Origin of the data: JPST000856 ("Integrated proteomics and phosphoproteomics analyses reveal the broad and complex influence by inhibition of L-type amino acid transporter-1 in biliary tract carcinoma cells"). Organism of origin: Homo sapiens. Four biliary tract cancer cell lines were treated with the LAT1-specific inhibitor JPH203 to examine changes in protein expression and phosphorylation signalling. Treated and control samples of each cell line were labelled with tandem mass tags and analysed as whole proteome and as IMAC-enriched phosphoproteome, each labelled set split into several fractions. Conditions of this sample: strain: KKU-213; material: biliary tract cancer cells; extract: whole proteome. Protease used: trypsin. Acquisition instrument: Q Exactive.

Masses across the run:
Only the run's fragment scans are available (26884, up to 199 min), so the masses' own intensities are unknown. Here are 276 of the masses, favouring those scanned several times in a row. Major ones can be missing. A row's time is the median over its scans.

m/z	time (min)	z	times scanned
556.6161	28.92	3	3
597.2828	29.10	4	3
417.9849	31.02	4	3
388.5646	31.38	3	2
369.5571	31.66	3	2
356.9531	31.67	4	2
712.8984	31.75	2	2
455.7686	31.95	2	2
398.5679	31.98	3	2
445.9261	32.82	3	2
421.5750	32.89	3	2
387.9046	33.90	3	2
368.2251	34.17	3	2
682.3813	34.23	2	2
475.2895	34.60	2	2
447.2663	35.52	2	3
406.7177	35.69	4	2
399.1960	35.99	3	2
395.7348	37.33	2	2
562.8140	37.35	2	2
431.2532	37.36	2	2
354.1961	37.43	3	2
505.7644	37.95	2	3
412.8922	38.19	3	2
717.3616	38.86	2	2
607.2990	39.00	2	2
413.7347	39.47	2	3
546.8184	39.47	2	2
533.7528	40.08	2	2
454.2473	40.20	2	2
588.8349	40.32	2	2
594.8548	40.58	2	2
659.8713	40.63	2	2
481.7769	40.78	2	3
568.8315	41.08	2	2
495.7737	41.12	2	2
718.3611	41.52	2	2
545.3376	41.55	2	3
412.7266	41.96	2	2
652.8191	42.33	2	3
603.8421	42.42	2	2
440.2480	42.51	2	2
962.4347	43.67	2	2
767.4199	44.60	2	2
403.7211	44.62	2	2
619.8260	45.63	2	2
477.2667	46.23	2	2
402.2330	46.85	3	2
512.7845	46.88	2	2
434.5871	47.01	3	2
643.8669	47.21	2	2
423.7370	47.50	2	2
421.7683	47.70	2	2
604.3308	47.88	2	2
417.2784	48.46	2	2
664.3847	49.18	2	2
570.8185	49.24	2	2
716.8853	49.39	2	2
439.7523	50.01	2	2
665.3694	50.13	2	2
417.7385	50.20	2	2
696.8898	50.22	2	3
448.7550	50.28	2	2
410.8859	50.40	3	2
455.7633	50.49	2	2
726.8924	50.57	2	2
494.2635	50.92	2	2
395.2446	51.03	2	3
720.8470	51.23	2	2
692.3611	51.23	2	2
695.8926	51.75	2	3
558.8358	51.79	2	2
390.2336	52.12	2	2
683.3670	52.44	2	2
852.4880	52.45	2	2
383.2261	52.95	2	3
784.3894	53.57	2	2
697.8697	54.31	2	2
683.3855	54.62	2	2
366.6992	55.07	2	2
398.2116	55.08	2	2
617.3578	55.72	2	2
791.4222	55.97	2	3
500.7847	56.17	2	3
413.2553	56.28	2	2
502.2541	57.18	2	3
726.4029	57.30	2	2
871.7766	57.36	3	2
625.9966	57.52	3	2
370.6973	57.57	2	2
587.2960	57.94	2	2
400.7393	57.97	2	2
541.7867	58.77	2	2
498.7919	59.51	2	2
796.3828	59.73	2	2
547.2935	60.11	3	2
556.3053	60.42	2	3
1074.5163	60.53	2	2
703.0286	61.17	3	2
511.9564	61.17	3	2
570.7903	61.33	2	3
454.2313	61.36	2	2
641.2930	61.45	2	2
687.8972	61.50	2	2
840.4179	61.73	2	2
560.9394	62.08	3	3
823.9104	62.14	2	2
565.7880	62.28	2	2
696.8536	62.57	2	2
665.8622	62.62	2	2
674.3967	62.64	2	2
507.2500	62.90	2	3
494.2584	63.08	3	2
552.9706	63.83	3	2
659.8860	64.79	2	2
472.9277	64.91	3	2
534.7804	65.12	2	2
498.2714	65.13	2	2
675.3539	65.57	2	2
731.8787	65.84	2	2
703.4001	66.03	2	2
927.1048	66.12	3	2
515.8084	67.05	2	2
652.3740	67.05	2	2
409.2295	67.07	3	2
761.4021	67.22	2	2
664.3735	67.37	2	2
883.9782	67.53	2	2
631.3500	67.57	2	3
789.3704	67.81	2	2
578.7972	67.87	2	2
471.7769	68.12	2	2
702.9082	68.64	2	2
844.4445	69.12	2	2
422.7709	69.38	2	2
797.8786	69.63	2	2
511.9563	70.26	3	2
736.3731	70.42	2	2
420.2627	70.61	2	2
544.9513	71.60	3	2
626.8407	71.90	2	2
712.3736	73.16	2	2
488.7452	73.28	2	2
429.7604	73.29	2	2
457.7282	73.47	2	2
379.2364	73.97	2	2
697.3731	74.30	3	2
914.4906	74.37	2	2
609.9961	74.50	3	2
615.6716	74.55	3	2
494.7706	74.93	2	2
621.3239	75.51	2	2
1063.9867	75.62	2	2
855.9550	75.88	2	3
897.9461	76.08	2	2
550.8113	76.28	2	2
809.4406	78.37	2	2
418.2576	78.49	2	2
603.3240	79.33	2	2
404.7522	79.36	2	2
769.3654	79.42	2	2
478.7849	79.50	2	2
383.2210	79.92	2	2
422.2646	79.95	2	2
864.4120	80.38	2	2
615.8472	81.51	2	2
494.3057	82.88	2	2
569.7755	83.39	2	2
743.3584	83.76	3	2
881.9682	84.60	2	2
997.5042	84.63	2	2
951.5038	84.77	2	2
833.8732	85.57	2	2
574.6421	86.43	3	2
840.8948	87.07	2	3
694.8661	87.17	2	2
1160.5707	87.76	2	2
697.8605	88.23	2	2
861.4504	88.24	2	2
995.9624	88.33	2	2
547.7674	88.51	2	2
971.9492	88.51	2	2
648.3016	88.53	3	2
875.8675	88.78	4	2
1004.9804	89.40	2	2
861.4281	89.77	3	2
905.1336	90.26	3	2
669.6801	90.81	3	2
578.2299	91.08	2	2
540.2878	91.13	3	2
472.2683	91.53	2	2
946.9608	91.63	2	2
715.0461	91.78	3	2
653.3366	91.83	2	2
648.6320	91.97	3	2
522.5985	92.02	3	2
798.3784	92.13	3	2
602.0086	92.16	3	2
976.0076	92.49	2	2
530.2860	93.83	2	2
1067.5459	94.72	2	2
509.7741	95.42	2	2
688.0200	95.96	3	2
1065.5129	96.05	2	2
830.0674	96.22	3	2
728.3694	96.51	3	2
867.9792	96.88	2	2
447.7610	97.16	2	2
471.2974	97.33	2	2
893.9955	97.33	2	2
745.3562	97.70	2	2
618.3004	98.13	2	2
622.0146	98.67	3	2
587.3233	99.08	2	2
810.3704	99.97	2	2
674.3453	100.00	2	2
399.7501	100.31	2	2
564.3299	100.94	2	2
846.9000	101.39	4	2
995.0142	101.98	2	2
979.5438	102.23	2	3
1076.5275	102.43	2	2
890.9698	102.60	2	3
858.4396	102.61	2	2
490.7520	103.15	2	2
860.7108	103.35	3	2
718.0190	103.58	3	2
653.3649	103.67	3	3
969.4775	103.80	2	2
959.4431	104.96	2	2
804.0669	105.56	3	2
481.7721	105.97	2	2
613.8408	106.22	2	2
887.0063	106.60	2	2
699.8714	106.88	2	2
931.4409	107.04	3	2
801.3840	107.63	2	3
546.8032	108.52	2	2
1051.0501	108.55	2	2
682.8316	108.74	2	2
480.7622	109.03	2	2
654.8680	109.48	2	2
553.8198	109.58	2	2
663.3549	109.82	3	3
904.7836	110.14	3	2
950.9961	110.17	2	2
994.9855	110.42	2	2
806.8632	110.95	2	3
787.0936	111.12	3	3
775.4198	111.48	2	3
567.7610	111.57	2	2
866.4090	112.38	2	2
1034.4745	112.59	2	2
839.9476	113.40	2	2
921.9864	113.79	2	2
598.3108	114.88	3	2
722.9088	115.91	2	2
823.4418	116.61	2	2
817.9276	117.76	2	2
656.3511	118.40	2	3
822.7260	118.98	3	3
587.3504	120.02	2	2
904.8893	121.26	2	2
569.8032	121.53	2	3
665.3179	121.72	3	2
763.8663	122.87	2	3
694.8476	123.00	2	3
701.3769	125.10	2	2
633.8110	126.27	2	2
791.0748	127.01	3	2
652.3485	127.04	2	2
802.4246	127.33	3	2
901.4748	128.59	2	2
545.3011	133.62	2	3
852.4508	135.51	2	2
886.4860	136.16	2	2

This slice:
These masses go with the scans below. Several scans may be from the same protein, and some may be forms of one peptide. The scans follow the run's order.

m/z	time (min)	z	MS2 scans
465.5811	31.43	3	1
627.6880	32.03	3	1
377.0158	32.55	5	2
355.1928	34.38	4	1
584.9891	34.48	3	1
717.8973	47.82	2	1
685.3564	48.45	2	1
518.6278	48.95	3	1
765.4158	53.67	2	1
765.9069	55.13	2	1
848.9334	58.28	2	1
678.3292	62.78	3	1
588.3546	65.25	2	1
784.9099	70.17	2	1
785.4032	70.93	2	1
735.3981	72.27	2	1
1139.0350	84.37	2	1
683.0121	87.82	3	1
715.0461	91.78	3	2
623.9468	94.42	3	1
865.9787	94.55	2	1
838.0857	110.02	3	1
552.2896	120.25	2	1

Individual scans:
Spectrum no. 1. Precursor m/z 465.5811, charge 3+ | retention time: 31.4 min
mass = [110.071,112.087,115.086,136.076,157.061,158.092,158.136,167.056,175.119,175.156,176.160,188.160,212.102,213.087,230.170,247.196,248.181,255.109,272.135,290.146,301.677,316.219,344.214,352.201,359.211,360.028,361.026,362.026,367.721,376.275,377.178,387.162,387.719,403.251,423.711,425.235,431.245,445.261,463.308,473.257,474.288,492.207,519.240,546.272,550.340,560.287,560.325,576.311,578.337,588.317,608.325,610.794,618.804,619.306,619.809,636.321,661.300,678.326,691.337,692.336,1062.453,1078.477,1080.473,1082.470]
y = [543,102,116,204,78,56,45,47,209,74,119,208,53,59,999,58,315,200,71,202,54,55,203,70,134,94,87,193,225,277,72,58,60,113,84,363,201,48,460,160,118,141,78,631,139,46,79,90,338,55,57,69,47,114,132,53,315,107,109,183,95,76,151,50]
Peptide call: [TMT6plex]-NSDDRDSK[TMT6plex]
Probability: 0.99
Peak annotations:
| m/z | ion |
|---|---|
| 230.170 | intact tag |
| 546.272 | b3 |
| 463.308 | y2 |
| 425.235 | y5++ |
| 578.337 | y3 |
| 661.300 | b4 |
| 376.275 | y1 |
| 367.721 | y4++ |
| 344.214 | b1 |
| 431.245 | b2 |
| 359.211 | y4-NH3++ |
| 403.251 | a2 |
| 112.087 | Imm-R-NH3 |
| 560.325 | y3-H2O |
| 387.162 | int(DDR) |
| 316.219 | a1 |

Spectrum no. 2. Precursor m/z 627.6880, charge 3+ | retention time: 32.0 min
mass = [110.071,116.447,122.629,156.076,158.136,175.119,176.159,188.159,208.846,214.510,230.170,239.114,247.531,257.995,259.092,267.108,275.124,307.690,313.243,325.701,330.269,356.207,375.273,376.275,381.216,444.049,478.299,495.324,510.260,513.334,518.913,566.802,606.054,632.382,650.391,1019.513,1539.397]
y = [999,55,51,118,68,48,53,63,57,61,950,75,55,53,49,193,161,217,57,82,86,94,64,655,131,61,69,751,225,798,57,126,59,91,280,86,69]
Peptide call: K[TMT6plex]HHEEEIVHHK[TMT6plex]
Probability: 0.60
Could also be: [TMT6plex]-KHHEEEIVHHK[TMT6plex], 0.40
Peak annotations for the first candidate:
| m/z | ion |
|---|---|
| 110.071 | Imm-H |
| 230.170 | intact tag |
| 513.334 | y2 |
| 495.324 | b2 |
| 376.275 | y1 |
| 650.391 | y3 |
| 510.260 | b6++ |
| 307.690 | b3-H2O++ |
| 267.108 | int(HE) |
| 275.124 | int(HH) |
| 381.216 | b4++ |
| 566.802 | b7++ |
| 632.382 | b3 |
| 1019.513 | b6 |
| 330.269 | a1 |
| 325.701 | y3++ |
| 239.114 | int(HE-CO) |
| 478.299 | b2-NH3 |
| 259.092 | int(EE) |

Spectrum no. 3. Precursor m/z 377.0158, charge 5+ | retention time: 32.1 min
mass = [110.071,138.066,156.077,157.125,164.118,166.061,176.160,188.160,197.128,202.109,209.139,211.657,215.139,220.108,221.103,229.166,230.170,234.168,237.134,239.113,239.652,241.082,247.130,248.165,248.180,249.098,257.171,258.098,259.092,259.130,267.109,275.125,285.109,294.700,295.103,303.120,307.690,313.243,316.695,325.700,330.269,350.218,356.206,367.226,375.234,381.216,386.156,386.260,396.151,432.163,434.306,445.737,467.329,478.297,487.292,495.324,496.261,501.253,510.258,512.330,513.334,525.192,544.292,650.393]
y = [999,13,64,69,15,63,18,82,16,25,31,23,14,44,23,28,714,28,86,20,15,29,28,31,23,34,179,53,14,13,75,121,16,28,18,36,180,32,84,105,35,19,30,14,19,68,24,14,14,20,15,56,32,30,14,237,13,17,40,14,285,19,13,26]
Peptide call: K[TMT6plex]HHEEEIVHHK[TMT6plex]
Probability: 0.85
Could also be: [TMT6plex]-KHHEEEIVHHK[TMT6plex], 0.10
Peak annotations for the first candidate:
| m/z | ion |
|---|---|
| 110.071 | Imm-H |
| 230.170 | intact tag |
| 513.334 | y2 |
| 495.324 | b2 |
| 307.690 | b3-H2O++ |
| 257.171 | y2++ |
| 275.125 | int(HH) |
| 325.700 | y3++ |
| 237.134 | int(VH) |
| 316.695 | b3++ |
| 267.109 | int(HE) |
| 381.216 | b4++ |
| 445.737 | b5++ |
| 510.258 | b6++ |
| 330.269 | a1 |
| 249.098 | int(HE-H2O) |
| 467.329 | a2 |
| 248.165 | b2++ |
| 209.139 | int(VH-CO) |
| 478.297 | b2-NH3 |
| 241.082 | int(EE-H2O) |
| 247.130 | int(HH-CO) |
| 650.393 | y3 |
| 239.113 | int(HE-CO) |
| 375.234 | y4++ |
| 525.192 | int(HEEE) |
| 350.218 | int(IVH) |
| 501.253 | b6-H2O++ |
| 239.652 | b2-NH3++ |
| 396.151 | int(HEE) |
| 259.092 | int(EE) |
| 487.292 | y6-H2O++ |

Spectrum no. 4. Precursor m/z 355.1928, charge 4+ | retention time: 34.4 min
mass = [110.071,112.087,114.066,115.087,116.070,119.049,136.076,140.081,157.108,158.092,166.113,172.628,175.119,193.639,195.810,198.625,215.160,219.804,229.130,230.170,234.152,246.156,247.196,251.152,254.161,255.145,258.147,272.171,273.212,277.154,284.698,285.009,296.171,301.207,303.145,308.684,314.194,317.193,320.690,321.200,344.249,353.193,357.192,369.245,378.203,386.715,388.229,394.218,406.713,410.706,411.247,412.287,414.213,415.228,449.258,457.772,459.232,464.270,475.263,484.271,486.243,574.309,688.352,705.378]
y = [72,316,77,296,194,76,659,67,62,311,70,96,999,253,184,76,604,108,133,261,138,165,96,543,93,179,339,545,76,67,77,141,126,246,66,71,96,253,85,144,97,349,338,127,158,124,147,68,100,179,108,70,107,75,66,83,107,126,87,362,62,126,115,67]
Peptide call: [TMT6plex]-RDYDRNPPR
Probability: 0.95
Peak annotations:
| m/z | ion |
|---|---|
| 175.119 | y1 |
| 136.076 | Imm-Y |
| 272.171 | y2 |
| 251.152 | b2++ |
| 484.271 | b2-NH3 |
| 112.087 | Imm-R-NH3 |
| 158.092 | y1-NH3 |
| 230.170 | intact tag |
| 193.639 | b1++ |
| 255.145 | y2-NH3 |
| 459.232 | y7++ |
| 254.161 | y2-H2O |
| 157.108 | y1-H2O |

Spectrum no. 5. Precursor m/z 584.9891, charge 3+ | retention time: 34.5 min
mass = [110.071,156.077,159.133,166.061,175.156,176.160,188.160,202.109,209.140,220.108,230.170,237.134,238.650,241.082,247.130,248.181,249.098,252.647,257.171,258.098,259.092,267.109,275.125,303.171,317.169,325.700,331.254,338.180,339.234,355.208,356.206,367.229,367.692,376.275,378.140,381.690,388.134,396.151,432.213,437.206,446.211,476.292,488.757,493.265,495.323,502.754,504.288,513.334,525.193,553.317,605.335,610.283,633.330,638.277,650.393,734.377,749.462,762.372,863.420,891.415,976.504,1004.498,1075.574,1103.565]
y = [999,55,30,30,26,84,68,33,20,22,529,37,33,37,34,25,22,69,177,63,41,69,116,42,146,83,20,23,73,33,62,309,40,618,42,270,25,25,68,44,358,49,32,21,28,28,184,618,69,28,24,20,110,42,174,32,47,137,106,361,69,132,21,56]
Against scan 3, the neutral mass is about 128.10 Da lighter. Recurring here: that scan's y2, y2++, y3 and y3++. Moved by the same mass, divided by the ion's charge: that scan's b2 to 367.229 (b1 here), b3++ to 252.647 (b2++ here), b4++ to 317.169 (b3++ here), b5++ to 381.690 (b4++ here), b6++ to 446.211 (b5++ here).
Peptide call: [TMT6plex]-HHEEEIVHHK[TMT6plex]
Probability: 0.99
Peak annotations:
| m/z | ion |
|---|---|
| 110.071 | Imm-H |
| 376.275 | y1 |
| 513.334 | y2 |
| 230.170 | intact tag |
| 891.415 | b5 |
| 446.211 | b5++ |
| 367.229 | b1 |
| 381.690 | b4++ |
| 504.288 | b2 |
| 257.171 | y2++ |
| 650.393 | y3 |
| 317.169 | b3++ |
| 762.372 | b4 |
| 1004.498 | b6 |
| 275.125 | int(HH) |
| 633.330 | b3 |
| 863.420 | a5 |
| 325.700 | y3++ |
| 339.234 | a1 |
| 525.193 | int(HEEE) |
| 976.504 | a6 |
| 267.109 | int(HE) |
| 252.647 | b2++ |
| 1103.565 | b7 |
| 476.292 | a2 |
| 749.462 | y4 |
| 437.206 | b5-H2O++ |
| 378.140 | int(HEE-H2O) |
| 259.092 | int(EE) |
| 237.134 | int(VH) |
| 241.082 | int(EE-H2O) |
| 247.130 | int(HH-CO) |
| 734.377 | a4 |
| 502.754 | b6++ |
| 495.323 | y2-H2O |
| 388.134 | int(EEE) |
| 396.151 | int(HEE) |
| 605.335 | a3 |
| 249.098 | int(HE-H2O) |
| 1075.574 | a7 |
| 209.140 | int(VH-CO) |

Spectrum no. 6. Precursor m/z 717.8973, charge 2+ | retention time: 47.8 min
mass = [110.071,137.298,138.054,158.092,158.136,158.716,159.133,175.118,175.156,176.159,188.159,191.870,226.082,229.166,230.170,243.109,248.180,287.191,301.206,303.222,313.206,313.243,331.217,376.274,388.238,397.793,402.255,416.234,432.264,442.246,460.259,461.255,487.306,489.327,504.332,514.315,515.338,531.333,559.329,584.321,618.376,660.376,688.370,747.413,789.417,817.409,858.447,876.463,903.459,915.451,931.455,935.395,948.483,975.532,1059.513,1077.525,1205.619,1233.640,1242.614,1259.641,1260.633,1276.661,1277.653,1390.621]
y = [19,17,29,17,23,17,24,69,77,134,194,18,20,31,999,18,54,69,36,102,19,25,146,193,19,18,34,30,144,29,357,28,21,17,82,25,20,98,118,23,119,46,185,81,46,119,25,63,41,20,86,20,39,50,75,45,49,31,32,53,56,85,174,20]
Peptide call: [TMT6plex]-TEVEENQK[TMT6plex]
Probability: 0.99
Peak annotations:
| m/z | ion |
|---|---|
| 230.170 | intact tag |
| 460.259 | b2 |
| 376.274 | y1 |
| 688.370 | b4 |
| 331.217 | b1 |
| 432.264 | a2 |
| 618.376 | y3 |
| 817.409 | b5 |
| 559.329 | b3 |
| 303.222 | a1 |
| 531.333 | a3 |
| 931.455 | b6 |
| 504.332 | y2 |
| 747.413 | y4 |
| 1059.513 | b7 |
| 876.463 | y5 |
| 975.532 | y6 |
| 660.376 | a4 |
| 789.417 | a5 |
| 903.459 | a6 |
| 442.246 | b2-H2O |
| 858.447 | y5-H2O |
| 487.306 | y2-NH3 |
| 243.109 | int(NQ) |

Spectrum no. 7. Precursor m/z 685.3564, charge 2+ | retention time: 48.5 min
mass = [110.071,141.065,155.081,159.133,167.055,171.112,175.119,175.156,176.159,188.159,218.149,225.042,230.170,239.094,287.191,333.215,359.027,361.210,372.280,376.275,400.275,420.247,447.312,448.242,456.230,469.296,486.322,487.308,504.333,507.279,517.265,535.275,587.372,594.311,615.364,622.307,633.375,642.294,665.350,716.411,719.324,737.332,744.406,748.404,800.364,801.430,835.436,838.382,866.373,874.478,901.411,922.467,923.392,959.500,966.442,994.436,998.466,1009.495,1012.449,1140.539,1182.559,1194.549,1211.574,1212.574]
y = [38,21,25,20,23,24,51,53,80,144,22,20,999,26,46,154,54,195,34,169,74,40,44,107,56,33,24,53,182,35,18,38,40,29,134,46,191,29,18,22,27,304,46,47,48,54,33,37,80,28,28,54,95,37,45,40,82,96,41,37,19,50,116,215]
Peptide call: [TMT6plex]-MSSSDEGAK[TMT6plex]
Probability: 0.99
Peak annotations:
| m/z | ion |
|---|---|
| 230.170 | intact tag |
| 737.332 | b5 |
| 361.210 | b1 |
| 633.375 | y4 |
| 504.333 | y3 |
| 376.275 | y1 |
| 333.215 | a1 |
| 615.364 | y4-H2O |
| 448.242 | b2 |
| 1009.495 | y8 |
| 923.392 | b7 |
| 866.373 | b6 |
| 922.467 | y7 |
| 487.308 | y3-NH3 |
| 748.404 | y5 |
| 622.307 | b4 |
| 966.442 | a8 |
| 447.312 | y2 |
| 994.436 | b8 |
| 420.247 | a2 |
| 535.275 | b3 |
| 838.382 | a6 |
| 507.279 | a3 |
| 835.436 | y6 |
| 594.311 | a4 |
| 719.324 | b5-H2O |
| 486.322 | y3-H2O |
| 517.265 | b3-H2O |

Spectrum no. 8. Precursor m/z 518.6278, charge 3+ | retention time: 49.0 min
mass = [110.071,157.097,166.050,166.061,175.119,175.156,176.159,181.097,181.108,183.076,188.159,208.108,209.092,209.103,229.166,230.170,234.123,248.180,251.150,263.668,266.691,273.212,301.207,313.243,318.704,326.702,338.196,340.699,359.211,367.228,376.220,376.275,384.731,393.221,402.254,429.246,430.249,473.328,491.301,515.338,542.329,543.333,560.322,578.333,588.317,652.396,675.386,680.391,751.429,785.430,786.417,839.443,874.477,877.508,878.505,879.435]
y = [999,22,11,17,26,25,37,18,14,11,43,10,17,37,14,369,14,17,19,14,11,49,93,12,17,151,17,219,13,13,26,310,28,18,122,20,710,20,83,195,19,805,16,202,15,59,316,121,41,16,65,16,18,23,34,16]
Peptide call: [TMT6plex]-AEIHAQPSDK[TMT6plex]
Probability: 0.99
Peak annotations:
| m/z | ion |
|---|---|
| 110.071 | Imm-H |
| 543.333 | b3 |
| 430.249 | b2 |
| 230.170 | intact tag |
| 675.386 | y4 |
| 376.275 | y1 |
| 340.699 | b4++ |
| 578.333 | y3 |
| 515.338 | a3 |
| 402.254 | a2 |
| 680.391 | b4 |
| 301.207 | b1 |
| 491.301 | y2 |
| 786.417 | y5-NH3 |
| 652.396 | a4 |
| 273.212 | a1 |
| 751.429 | b5 |
| 209.103 | int(HA) |
| 376.220 | b5++ |
| 251.150 | int(IH) |
| 874.477 | y6 |
| 393.221 | y5-H2O++ |
| 338.196 | y4++ |
| 785.430 | y5-H2O |
| 560.322 | y3-H2O |
| 181.108 | int(HA-CO) |

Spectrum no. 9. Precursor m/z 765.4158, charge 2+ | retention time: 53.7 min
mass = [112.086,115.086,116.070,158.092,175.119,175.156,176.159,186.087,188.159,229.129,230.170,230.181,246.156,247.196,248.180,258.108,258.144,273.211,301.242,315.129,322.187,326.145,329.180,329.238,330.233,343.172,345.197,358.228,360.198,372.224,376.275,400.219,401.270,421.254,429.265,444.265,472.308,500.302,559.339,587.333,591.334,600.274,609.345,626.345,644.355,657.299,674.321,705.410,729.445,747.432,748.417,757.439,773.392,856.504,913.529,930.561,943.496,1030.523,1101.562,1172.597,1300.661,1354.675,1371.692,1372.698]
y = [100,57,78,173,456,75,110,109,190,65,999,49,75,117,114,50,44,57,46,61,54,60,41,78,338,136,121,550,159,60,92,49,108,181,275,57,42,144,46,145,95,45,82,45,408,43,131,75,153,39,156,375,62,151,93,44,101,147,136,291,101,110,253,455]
Peptide call: [TMT6plex]-QAASGLVGQENAR
Probability: 0.99
Peak annotations:
| m/z | ion |
|---|---|
| 230.170 | intact tag |
| 358.228 | b1 |
| 175.119 | y1 |
| 644.355 | b5 |
| 757.439 | b6 |
| 330.233 | a1 |
| 1172.597 | y12 |
| 429.265 | b2 |
| 158.092 | y1-NH3 |
| 360.198 | y3 |
| 729.445 | a6 |
| 856.504 | b7 |
| 1030.523 | y10 |
| 587.333 | b4 |
| 500.302 | b3 |
| 343.172 | y3-NH3 |
| 1101.562 | y11 |
| 674.321 | y6 |
| 186.087 | int(GQ) |
| 401.270 | a2 |
| 943.496 | y9 |
| 112.086 | Imm-R-NH3 |
| 913.529 | b8 |
| 246.156 | y2 |
| 229.129 | y2-NH3 |
| 773.392 | y7 |
| 315.129 | int(GQE) |
| 258.108 | int(QE) |
| 559.339 | a4 |
| 626.345 | b5-H2O |
| 600.274 | y5-NH3 |
| 258.144 | int(SGL) |
| 657.299 | y6-NH3 |
| 472.308 | a3 |
| 329.180 | int(ASGL) |

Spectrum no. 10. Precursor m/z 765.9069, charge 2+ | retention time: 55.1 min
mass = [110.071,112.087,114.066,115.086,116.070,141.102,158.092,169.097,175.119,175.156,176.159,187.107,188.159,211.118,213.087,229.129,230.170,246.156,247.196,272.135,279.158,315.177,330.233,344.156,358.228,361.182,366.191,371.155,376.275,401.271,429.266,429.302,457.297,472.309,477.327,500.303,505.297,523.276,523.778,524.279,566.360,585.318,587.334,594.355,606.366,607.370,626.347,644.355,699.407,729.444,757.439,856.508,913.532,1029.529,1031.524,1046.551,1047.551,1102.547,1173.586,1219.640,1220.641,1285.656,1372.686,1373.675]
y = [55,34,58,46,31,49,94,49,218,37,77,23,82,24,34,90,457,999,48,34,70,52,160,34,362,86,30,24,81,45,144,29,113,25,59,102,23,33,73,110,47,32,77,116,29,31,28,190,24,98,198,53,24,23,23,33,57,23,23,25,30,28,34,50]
Against scan 9, the neutral mass is about 0.98 Da heavier. Recurring here: that scan's b3, b4, b5, b6, b7, b8, y1 and y2. Moved by the same mass: scan 9's y3 to 361.182, y11 to 1102.547, y12 to 1173.586.
Peptide call: [TMT6plex]-QAASGLVGQEN[Deamidated]AR
Probability: 0.99
Peak annotations:
| m/z | ion |
|---|---|
| 246.156 | y2 |
| 230.170 | intact tag |
| 358.228 | b1 |
| 175.119 | y1 |
| 757.439 | b6 |
| 644.355 | b5 |
| 330.233 | a1 |
| 429.266 | b2 |
| 500.303 | b3 |
| 729.444 | a6 |
| 158.092 | y1-NH3 |
| 229.129 | y2-NH3 |
| 361.182 | y3 |
| 587.334 | b4 |
| 856.508 | b7 |
| 401.271 | a2 |
| 112.087 | Imm-R-NH3 |
| 344.156 | y3-NH3 |
| 1285.656 | b11 |
| 626.347 | b5-H2O |
| 472.309 | a3 |
| 913.532 | b8 |
| 1102.547 | y11 |
| 1173.586 | y12 |

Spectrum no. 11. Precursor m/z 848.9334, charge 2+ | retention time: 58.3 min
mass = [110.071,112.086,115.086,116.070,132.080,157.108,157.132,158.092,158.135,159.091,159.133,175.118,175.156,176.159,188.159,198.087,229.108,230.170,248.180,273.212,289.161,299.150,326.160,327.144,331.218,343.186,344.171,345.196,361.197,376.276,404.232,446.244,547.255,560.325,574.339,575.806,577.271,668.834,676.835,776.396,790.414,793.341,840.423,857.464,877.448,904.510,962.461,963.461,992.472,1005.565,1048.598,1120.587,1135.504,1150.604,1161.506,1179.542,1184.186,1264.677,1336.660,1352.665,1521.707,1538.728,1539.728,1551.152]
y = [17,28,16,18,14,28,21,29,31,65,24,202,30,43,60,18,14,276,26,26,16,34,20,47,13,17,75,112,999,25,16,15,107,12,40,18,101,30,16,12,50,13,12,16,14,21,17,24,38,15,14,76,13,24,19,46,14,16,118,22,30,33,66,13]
Peptide call: [TMT6plex]-DSDK[TMT6plex]TDTDWR
Probability: 0.99
Peak annotations:
| m/z | ion |
|---|---|
| 361.197 | y2 |
| 230.170 | intact tag |
| 175.118 | y1 |
| 1336.660 | b8 |
| 345.196 | b1 |
| 547.255 | b3 |
| 577.271 | y4 |
| 1120.587 | b6 |
| 344.171 | y2-NH3 |
| 159.091 | Imm-W |
| 574.339 | int(DK[TMT6plex]T) |
| 668.834 | b8++ |
| 158.092 | y1-NH3 |
| 112.086 | Imm-R-NH3 |
| 157.108 | y1-H2O |
| 1150.604 | y7 |
| 1352.665 | y9 |
| 904.510 | b4 |
| 575.806 | y7++ |
| 343.186 | y2-H2O |
| 404.232 | a2 |
| 676.835 | y9++ |
| 1005.565 | b5 |
| 793.341 | y6 |
| 840.423 | precursor-NH3++ |
| 560.325 | int(SDK[TMT6plex]) |

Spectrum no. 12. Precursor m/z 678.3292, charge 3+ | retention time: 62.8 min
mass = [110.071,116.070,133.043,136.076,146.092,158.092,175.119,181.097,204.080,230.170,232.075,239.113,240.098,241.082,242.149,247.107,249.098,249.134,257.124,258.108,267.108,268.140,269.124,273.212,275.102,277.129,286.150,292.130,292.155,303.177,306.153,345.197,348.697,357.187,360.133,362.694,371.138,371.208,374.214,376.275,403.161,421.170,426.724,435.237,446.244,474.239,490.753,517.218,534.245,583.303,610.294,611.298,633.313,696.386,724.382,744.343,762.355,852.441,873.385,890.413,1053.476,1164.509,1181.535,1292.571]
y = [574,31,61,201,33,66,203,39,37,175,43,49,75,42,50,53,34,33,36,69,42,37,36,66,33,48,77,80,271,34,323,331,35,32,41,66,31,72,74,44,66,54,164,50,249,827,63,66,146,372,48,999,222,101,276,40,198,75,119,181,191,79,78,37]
Peptide call: [TMT6plex]-DEHLQQYQEVC[Carbamidomethyl]AQR
Probability: 0.99
Peak annotations:
| m/z | ion |
|---|---|
| 611.298 | b3 |
| 474.239 | b2 |
| 110.071 | Imm-H |
| 583.303 | a3 |
| 345.197 | b1 |
| 306.153 | b3++ |
| 724.382 | b4 |
| 446.244 | a2 |
| 633.313 | y5 |
| 175.119 | y1 |
| 136.076 | Imm-Y |
| 762.355 | y6 |
| 1053.476 | y8 |
| 890.413 | y7 |
| 230.170 | intact tag |
| 426.724 | b5++ |
| 534.245 | y4 |
| 873.385 | y7-NH3 |
| 696.386 | a4 |
| 292.130 | int(QY) |
| 1164.509 | y9-NH3 |
| 1181.535 | y9 |
| 286.150 | y2-NH3 |
| 240.098 | int(QE-H2O) |
| 852.441 | b5 |
| 374.214 | y3 |
| 258.108 | int(QE) |
| 362.694 | b4++ |
| 403.161 | int(YQE-H2O) |
| 517.218 | y4-NH3 |
| 158.092 | y1-NH3 |
| 490.753 | b6++ |
| 133.043 | Imm-C(cam) |
| 421.170 | int(YQE) |
| 242.149 | int(LQ) |
| 239.113 | int(EH-CO) |
| 232.075 | int(C[Carbamidomethyl]A) |
| 267.108 | int(EH) |
| 360.133 | int(C[Carbamidomethyl]AQ) |
| 744.343 | y6-H2O |
| 204.080 | int(C[Carbamidomethyl]A-CO) |
| 1292.571 | y10-NH3 |
| 257.124 | int(QQ) |
| 249.098 | int(EH-H2O) |
| 303.177 | y2 |
| 357.187 | y3-NH3 |

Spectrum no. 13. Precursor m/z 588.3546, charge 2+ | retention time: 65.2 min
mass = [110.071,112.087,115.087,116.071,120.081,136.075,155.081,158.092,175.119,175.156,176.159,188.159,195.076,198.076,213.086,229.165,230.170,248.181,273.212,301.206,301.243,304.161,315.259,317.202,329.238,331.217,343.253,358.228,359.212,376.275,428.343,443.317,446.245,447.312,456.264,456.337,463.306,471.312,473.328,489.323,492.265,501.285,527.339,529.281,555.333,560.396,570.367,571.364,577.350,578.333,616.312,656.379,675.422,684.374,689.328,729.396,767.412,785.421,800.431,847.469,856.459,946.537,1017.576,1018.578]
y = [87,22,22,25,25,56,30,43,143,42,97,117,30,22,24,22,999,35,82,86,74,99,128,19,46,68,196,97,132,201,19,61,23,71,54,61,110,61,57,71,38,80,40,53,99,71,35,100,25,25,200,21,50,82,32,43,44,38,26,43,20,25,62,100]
Peptide call: [TMT6plex]-VGDDIAK[TMT6plex]
Probability: 0.99
Peak annotations:
| m/z | ion |
|---|---|
| 230.170 | intact tag |
| 376.275 | y1 |
| 616.312 | b4 |
| 501.285 | b3 |
| 301.243 | a1 |
| 447.312 | y2 |
| 560.396 | y3 |
| 675.422 | y4 |
| 329.238 | b1 |
| 729.396 | b5 |
| 847.469 | y6 |
| 800.431 | b6 |
Likely also present: [TMT6plex]-EPVETAVDNNSK[TMT6plex], 3+, precursor 587.65. Ions: b2 456.264, y2 463.306, b3 555.333, y3 577.350, b4 684.374, b5 785.421, b6 856.459

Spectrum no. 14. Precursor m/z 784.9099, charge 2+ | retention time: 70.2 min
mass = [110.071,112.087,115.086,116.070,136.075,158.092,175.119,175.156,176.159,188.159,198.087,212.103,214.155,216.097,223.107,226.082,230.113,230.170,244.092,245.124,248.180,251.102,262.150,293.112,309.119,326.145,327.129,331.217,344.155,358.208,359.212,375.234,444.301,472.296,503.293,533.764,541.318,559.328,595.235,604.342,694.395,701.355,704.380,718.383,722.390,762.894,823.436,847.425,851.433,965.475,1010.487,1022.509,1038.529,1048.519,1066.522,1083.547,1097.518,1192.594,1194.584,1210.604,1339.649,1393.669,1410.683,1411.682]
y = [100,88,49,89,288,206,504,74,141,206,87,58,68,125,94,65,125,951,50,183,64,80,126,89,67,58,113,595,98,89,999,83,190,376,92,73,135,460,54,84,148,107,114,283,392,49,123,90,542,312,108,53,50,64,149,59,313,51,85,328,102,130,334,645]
Peptide call: [TMT6plex]-EISYENTQISR
Probability: 0.99
Peak annotations:
| m/z | ion |
|---|---|
| 359.212 | b1 |
| 230.170 | intact tag |
| 331.217 | a1 |
| 851.433 | b5 |
| 175.119 | y1 |
| 559.328 | b3 |
| 722.390 | b4 |
| 472.296 | b2 |
| 1210.604 | y10 |
| 1097.518 | y9 |
| 965.475 | b6 |
| 136.075 | Imm-Y |
| 718.383 | y6 |
| 158.092 | y1-NH3 |
| 444.301 | a2 |
| 245.124 | y2-NH3 |
| 1066.522 | b7 |
| 694.395 | a4 |
| 541.318 | b3-H2O |
| 262.150 | y2 |
| 230.113 | int(TQ) |
| 216.097 | int(NT) |
| 823.436 | a5 |
| 704.380 | b4-H2O |
| 1010.487 | y8 |
| 701.355 | y6-NH3 |
| 344.155 | int(NTQ) |
| 223.107 | int(SY-CO) |
| 503.293 | y4 |
| 847.425 | y7 |
| 358.208 | y3-NH3 |
| 293.112 | int(YE) |
| 112.087 | Imm-R-NH3 |
| 198.087 | int(NT-H2O) |
| 1194.584 | b8 |
| 604.342 | y5 |
| 375.234 | y3 |
| 251.102 | int(SY) |
| 226.082 | int(EN-H2O) |
| 1048.519 | b7-H2O |
| 212.103 | int(TQ-H2O) |
| 326.145 | int(NTQ-H2O) |
| 1192.594 | y10-H2O |
| 244.092 | int(EN) |
| 1038.529 | a7 |

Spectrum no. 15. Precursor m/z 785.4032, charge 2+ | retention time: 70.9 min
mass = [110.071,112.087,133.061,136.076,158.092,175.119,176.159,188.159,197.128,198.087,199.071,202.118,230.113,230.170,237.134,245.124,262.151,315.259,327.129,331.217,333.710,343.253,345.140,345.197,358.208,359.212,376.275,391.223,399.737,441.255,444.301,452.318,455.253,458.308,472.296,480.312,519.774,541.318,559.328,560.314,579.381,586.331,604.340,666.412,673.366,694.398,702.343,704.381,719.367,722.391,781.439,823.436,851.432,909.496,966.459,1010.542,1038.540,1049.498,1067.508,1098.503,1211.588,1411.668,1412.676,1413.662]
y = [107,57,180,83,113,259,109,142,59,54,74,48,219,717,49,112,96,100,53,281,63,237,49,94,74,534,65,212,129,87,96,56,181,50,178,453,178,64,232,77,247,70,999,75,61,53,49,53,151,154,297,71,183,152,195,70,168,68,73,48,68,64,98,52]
Relative to scan 14, this peptide measures about 0.99 Da heavier. The peaks in common include scan 14's b1, b2, b3, b4, b5, y1, y2 and y5. Moved by the same mass: that scan's b6 to 966.459, b7 to 1067.508, y6 to 719.367, y9 to 1098.503, y10 to 1211.588.
Peptide call: [TMT6plex]-EISYEN[Deamidated]TQISR
Probability: 0.99
Peak annotations:
| m/z | ion |
|---|---|
| 604.340 | y5 |
| 230.170 | intact tag |
| 359.212 | b1 |
| 331.217 | a1 |
| 175.119 | y1 |
| 559.328 | b3 |
| 230.113 | int(TQ) |
| 966.459 | b6 |
| 851.432 | b5 |
| 472.296 | b2 |
| 722.391 | b4 |
| 719.367 | y6 |
| 158.092 | y1-NH3 |
| 245.124 | y2-NH3 |
| 262.151 | y2 |
| 444.301 | a2 |
| 136.076 | Imm-Y |
| 358.208 | y3-NH3 |
| 1067.508 | b7 |
| 823.436 | a5 |
| 586.331 | y5-H2O |
| 1049.498 | b7-H2O |
| 1211.588 | y10 |
| 541.318 | b3-H2O |
| 112.087 | Imm-R-NH3 |
| 327.129 | int(N[Deamidated]TQ-H2O) |
| 704.381 | b4-H2O |
| 694.398 | a4 |
| 702.343 | y6-NH3 |
| 345.140 | int(N[Deamidated]TQ) |
| 1098.503 | y9 |
| 202.118 | int(TQ-CO) |

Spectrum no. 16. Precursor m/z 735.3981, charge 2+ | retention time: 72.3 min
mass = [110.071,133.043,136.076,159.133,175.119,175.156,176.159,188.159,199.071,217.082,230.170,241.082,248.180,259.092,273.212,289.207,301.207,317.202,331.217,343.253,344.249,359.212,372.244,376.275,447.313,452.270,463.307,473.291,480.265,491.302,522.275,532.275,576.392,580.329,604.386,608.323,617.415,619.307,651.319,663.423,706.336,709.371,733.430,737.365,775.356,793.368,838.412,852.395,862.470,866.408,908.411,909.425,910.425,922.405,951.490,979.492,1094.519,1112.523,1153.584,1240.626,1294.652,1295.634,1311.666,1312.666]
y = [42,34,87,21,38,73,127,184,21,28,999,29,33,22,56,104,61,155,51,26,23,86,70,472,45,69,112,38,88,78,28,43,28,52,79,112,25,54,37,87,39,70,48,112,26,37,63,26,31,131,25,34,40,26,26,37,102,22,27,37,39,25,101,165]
Peptide call: [TMT6plex]-SYQEELDK[TMT6plex]
Probability: 0.99
Peak annotations:
| m/z | ion |
|---|---|
| 230.170 | intact tag |
| 376.275 | y1 |
| 317.202 | b1 |
| 866.408 | b5 |
| 608.323 | b3 |
| 737.365 | b4 |
| 289.207 | a1 |
| 1094.519 | b7 |
| 480.265 | b2 |
| 136.076 | Imm-Y |
| 604.386 | y3 |
| 491.302 | y2 |
| 709.371 | a4 |
| 452.270 | a2 |
| 838.412 | a5 |
| 580.329 | a3 |
| 733.430 | y4 |
| 473.291 | y2-H2O |
| 979.492 | b6 |
| 862.470 | y5 |
| 1153.584 | y7 |
| 951.490 | a6 |

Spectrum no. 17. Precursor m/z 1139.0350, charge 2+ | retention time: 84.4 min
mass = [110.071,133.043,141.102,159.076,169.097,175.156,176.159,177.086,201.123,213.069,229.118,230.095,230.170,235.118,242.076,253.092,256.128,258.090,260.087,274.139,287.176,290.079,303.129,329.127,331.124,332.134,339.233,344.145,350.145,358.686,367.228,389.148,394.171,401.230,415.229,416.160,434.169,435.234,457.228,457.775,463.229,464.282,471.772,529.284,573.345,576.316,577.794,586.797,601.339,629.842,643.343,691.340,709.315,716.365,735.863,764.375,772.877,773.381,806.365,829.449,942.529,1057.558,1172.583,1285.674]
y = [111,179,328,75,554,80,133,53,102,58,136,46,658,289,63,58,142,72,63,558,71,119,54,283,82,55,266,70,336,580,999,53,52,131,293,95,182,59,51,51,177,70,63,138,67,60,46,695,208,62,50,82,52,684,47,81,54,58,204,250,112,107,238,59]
Peptide call: [TMT6plex]-HPHDIIDDIN[Deamidated]SGAVEC[Carbamidomethyl]PAS
Probability: 0.90
Peak annotations:
| m/z | ion |
|---|---|
| 367.228 | b1 |
| 716.365 | b4 |
| 230.170 | intact tag |
| 274.139 | y3 |
| 350.145 | int(PHD) |
| 329.127 | int(C[Carbamidomethyl]PA) |
| 339.233 | a1 |
| 829.449 | b5 |
| 1172.583 | b8 |
| 601.339 | b3 |
| 434.169 | y4 |
| 133.043 | Imm-C(cam) |
| 463.229 | int(PHDI) |
| 256.128 | y3-H2O |
| 942.529 | b6 |
| 110.071 | Imm-H |
| 1057.558 | b7 |
| 416.160 | y4-H2O |
| 691.340 | int(PHDIID) |
| 331.124 | int(N[Deamidated]SGA) |
| 159.076 | y2-H2O |
| 464.282 | b2 |
| 344.145 | int(IDD) |
| 573.345 | a3 |
| 260.087 | int(N[Deamidated]SG) |
| 242.076 | int(N[Deamidated]SG-H2O) |
| 576.316 | int(PHDII) |
| 1285.674 | b9 |
| 773.381 | b12++ iso1 |
| 772.877 | b12++ |
| 389.148 | int(VEC[Carbamidomethyl]) |
| 177.086 | y2 |
| 457.228 | int(DIID) |
| 643.343 | b9++ |

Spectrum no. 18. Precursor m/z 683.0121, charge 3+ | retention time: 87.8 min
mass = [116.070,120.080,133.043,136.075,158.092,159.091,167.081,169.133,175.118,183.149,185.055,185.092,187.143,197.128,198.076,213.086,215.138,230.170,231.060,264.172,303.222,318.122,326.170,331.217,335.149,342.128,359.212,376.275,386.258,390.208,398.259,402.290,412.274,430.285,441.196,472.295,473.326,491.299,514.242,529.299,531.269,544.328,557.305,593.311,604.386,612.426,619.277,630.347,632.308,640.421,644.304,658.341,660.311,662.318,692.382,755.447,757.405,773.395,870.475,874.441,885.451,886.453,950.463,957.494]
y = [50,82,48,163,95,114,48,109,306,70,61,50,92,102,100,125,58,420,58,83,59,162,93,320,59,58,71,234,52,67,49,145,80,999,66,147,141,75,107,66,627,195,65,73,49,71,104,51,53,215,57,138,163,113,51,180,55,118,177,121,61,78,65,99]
Peptide call: [TMT6plex]-TVPIDDSSETLEPVC[Carbamidomethyl]R
Probability: 0.99
Peak annotations:
| m/z | ion |
|---|---|
| 430.285 | b2 |
| 531.269 | y4 |
| 230.170 | intact tag |
| 331.217 | b1 |
| 175.118 | y1 |
| 640.421 | b4 |
| 755.447 | b5 |
| 870.475 | b6 |
| 660.311 | y5 |
| 318.122 | y2-NH3 |
| 402.290 | a2 |
| 874.441 | y7 |
| 773.395 | y6 |
| 169.133 | int(VP-CO) |
| 514.242 | y4-NH3 |
| 197.128 | int(VP) |
| 158.092 | y1-NH3 |
| 326.170 | int(PID) |
| 187.143 | int(TL-CO) |
| 412.274 | b2-H2O |
| 612.426 | a4 |
| 441.196 | int(PIDD) |
| 335.149 | y2 |
| 303.222 | a1 |
| 215.138 | int(TL) |
| 231.060 | int(DD) |
| 133.043 | Imm-C(cam) |

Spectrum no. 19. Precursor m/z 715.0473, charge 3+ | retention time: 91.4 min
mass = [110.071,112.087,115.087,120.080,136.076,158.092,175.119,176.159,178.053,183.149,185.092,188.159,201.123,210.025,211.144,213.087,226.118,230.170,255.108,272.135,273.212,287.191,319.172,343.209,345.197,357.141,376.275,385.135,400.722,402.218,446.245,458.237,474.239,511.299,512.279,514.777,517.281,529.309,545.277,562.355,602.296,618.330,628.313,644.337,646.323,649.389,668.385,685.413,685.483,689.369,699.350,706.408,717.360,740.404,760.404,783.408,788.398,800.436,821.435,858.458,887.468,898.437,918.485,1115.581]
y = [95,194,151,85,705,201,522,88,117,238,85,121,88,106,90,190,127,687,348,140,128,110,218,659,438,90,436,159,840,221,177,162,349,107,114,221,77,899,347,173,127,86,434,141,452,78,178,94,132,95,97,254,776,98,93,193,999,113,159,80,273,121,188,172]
Peptide call: [TMT6plex]-DEATAAVIDLN[Deamidated]DRPIGSR
Probability: 0.99
Peak annotations:
| m/z | ion |
|---|---|
| 788.398 | b6 |
| 529.309 | y5 |
| 400.722 | y7++ |
| 717.360 | b5 |
| 230.170 | intact tag |
| 343.209 | y6++ |
| 175.119 | y1 |
| 646.323 | b4 |
| 345.197 | b1 |
| 628.313 | b4-H2O |
| 474.239 | b2 |
| 545.277 | b3 |
| 887.468 | b7 |
| 183.149 | int(PI-CO) |
| 514.777 | y9++ |
| 319.172 | y3 |
| 158.092 | y1-NH3 |
| 112.087 | Imm-R-NH3 |
| 783.408 | y7-NH3 |
| 668.385 | y6-NH3 |
| 446.245 | a2 |
| 1115.581 | b9 |
| 458.237 | y8++ |
| 272.135 | int(DR) |
| 898.437 | y8-NH3 |
| 512.279 | y5-NH3 |
| 800.436 | y7 |
| 511.299 | y5-H2O |
| 740.404 | y14-H2O++ |
| 699.350 | b5-H2O |
| 689.369 | a5 |
| 685.413 | y6 |
| 760.404 | a6 |
| 211.144 | int(PI) |
| 618.330 | a4 |
| 517.281 | a3 |

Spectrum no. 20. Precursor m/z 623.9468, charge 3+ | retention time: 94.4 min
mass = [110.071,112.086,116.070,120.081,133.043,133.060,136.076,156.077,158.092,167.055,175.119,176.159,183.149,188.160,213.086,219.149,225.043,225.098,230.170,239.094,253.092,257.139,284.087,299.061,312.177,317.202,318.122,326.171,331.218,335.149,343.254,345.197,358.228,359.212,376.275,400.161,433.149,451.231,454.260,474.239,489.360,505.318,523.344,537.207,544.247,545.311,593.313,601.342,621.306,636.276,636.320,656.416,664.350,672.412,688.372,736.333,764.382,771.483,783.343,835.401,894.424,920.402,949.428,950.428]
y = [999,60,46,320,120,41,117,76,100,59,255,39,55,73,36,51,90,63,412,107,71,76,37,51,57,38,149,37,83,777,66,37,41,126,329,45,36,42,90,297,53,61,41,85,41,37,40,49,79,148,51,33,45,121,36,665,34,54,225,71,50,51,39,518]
Peptide call: [TMT6plex]-EDFDVDHFVSDC[Carbamidomethyl]R
Probability: 0.99
Peak annotations:
| m/z | ion |
|---|---|
| 110.071 | Imm-H |
| 335.149 | y2 |
| 736.333 | b4 |
| 950.428 | b6 |
| 230.170 | intact tag |
| 120.081 | Imm-F |
| 474.239 | b2 |
| 175.119 | y1 |
| 783.343 | y6 |
| 318.122 | y2-NH3 |
| 636.276 | y5 |
| 359.212 | b1 |
| 133.043 | Imm-C(cam) |
| 158.092 | y1-NH3 |
| 537.207 | y4 |
| 331.218 | a1 |
| 621.306 | b3 |
| 253.092 | int(DH) |
| 835.401 | b5 |
| 225.098 | int(DH-CO) |
| 112.086 | Imm-R-NH3 |
| 920.402 | y7 |
| 400.161 | int(DHF) |
| 544.247 | b7++ |
| 593.313 | a3 |
| 433.149 | y3-NH3 |

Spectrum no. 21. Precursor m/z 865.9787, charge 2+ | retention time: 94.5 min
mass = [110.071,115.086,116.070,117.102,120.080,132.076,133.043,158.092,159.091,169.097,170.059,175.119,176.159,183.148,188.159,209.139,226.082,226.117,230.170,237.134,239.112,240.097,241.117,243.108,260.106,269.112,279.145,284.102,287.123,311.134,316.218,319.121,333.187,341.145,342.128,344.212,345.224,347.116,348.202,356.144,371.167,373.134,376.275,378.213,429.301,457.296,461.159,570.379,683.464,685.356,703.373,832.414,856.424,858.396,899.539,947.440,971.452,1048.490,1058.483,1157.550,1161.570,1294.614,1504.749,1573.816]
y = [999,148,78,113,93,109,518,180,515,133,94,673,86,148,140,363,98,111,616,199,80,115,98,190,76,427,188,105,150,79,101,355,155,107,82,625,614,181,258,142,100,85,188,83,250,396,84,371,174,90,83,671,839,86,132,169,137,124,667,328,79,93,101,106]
Peptide call: [TMT6plex]-NILLTN[Deamidated]EQLESAR
Probability: 0.99
Peak annotations:
| m/z | ion |
|---|---|
| 175.119 | y1 |
| 832.414 | y7 |
| 344.212 | b1 |
| 230.170 | intact tag |
| 457.296 | b2 |
| 570.379 | b3 |
| 429.301 | a2 |
| 158.092 | y1-NH3 |
| 683.464 | b4 |
| 947.440 | y8 |
| 333.187 | y3 |
| 899.539 | b6 |
| 1048.490 | y9 |
| 316.218 | a1 |
| 685.356 | y6-H2O |
| 373.134 | int(N[Deamidated]EQ) |
| 703.373 | y6 |
| 1161.570 | y10 |

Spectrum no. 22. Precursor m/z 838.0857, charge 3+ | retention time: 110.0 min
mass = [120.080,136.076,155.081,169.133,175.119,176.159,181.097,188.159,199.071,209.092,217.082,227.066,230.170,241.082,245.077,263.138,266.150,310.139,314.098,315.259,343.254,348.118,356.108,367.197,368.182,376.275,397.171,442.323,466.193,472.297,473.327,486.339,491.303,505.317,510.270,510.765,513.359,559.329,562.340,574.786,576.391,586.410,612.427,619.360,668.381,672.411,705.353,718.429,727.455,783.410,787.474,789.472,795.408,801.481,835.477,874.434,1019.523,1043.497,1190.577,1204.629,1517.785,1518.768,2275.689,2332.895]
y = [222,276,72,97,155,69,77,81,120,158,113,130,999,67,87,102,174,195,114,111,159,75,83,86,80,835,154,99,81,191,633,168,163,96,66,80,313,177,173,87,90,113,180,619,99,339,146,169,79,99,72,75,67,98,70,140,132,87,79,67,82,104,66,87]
Peptide call: [TMT6plex]-VLAVN[Deamidated]QEN[Deamidated]EQLMEDYEK[TMT6plex]
Probability: 0.75
Could also be: [TMT6plex]-VLAVN[Deamidated]QENEQ[Deamidated]LMEDYEK[TMT6plex], 0.10; [TMT6plex]-VLAVN[Deamidated]Q[Deamidated]ENEQLMEDYEK[TMT6plex], 0.10
Peak annotations for the first candidate:
| m/z | ion |
|---|---|
| 230.170 | intact tag |
| 376.275 | y1 |
| 513.359 | b3 |
| 136.076 | Imm-Y |
| 612.427 | b4 |
| 783.410 | y4 |
| 442.323 | b2 |
| 668.381 | y3 |
| 505.317 | y2 |
| 1043.497 | y6 |
| 727.455 | b5 |

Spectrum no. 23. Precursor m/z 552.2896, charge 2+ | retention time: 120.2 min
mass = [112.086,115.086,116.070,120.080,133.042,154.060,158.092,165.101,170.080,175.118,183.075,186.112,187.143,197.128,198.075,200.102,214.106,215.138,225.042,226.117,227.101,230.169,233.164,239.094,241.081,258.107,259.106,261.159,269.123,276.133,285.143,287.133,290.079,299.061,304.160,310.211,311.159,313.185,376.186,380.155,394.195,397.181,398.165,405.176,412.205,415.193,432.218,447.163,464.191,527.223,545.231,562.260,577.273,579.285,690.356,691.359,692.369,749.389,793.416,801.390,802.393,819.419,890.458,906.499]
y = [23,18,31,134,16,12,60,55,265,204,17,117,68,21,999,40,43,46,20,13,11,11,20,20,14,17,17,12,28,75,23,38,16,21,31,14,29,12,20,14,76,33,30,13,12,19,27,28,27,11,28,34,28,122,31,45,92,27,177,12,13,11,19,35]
Peptide call: no reliable match

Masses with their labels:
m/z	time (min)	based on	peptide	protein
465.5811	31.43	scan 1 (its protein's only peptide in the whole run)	[TMT6plex]-NSDDRDSK[TMT6plex]	CDK11A (or a close relative) (rests on one peptide)
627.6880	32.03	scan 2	K[TMT6plex]HHEEEIVHHK[TMT6plex] (site uncertain)	ATP5IF1
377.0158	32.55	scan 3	K[TMT6plex]HHEEEIVHHK[TMT6plex] (site uncertain)	ATP5IF1
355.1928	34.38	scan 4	[TMT6plex]-RDYDRNPPR	RBM26
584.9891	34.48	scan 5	[TMT6plex]-HHEEEIVHHK[TMT6plex]	ATP5IF1
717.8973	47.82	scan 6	[TMT6plex]-TEVEENQK[TMT6plex]	UGGT1
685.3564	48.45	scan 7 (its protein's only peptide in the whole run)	[TMT6plex]-MSSSDEGAK[TMT6plex]	NEU1 (rests on one peptide)
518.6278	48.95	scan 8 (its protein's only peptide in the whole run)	[TMT6plex]-AEIHAQPSDK[TMT6plex]	ITGA6 (or a close relative) (rests on one peptide)
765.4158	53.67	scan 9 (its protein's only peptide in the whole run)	[TMT6plex]-QAASGLVGQENAR	RUVBL1 (rests on one peptide)
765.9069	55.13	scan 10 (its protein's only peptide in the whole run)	[TMT6plex]-QAASGLVGQEN[Deamidated]AR	RUVBL1 (rests on one peptide)
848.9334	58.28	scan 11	[TMT6plex]-DSDK[TMT6plex]TDTDWR	EIF4B
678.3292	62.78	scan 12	[TMT6plex]-DEHLQQYQEVC[Carbamidomethyl]AQR	FKBP15
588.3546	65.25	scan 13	[TMT6plex]-VGDDIAK[TMT6plex]	RPL12
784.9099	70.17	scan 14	[TMT6plex]-EISYENTQISR	UGGT1
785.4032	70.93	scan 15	[TMT6plex]-EISYEN[Deamidated]TQISR	UGGT1
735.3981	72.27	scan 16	[TMT6plex]-SYQEELDK[TMT6plex]	FKBP15
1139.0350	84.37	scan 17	[TMT6plex]-HPHDIIDDIN[Deamidated]SGAVEC[Carbamidomethyl]PAS	RPL12
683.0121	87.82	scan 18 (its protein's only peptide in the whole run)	[TMT6plex]-TVPIDDSSETLEPVC[Carbamidomethyl]R	USP16 (rests on one peptide)
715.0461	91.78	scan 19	[TMT6plex]-DEATAAVIDLN[Deamidated]DRPIGSR	RBM12
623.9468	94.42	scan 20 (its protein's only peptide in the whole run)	[TMT6plex]-EDFDVDHFVSDC[Carbamidomethyl]R	COG2 (rests on one peptide)
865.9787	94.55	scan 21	[TMT6plex]-NILLTN[Deamidated]EQLESAR	SFXN1
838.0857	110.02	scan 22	[TMT6plex]-VLAVN[Deamidated]QEN[Deamidated]EQLMEDYEK[TMT6plex] (site uncertain)	ACTN1
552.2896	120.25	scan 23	no label	-

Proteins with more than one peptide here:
- Scans 2, 3 and 5: 2 peptides of ATPase inhibitor, mitochondrial (ATP5IF1, Q9UII2). These scans cover residues 72-82 of its 106 residues.
- Scans 6, 14 and 15: 2 peptides of UDP-glucose:glycoprotein glucosyltransferase 1 (UGGT1, Q9NYU2). These scans cover residues 371-378 and 802-812 of its 1555 residues.
- Scans 12 and 16: 2 peptides of FK506-binding protein 15 (FKBP15, Q5T1M5). These scans cover residues 767-774 and 818-831 of its 1219 residues.
- Scans 13 and 17: 2 peptides of Large ribosomal subunit protein uL11 (RPL12, P30050). These scans cover residues 42-48 and 147-165 of its 165 residues.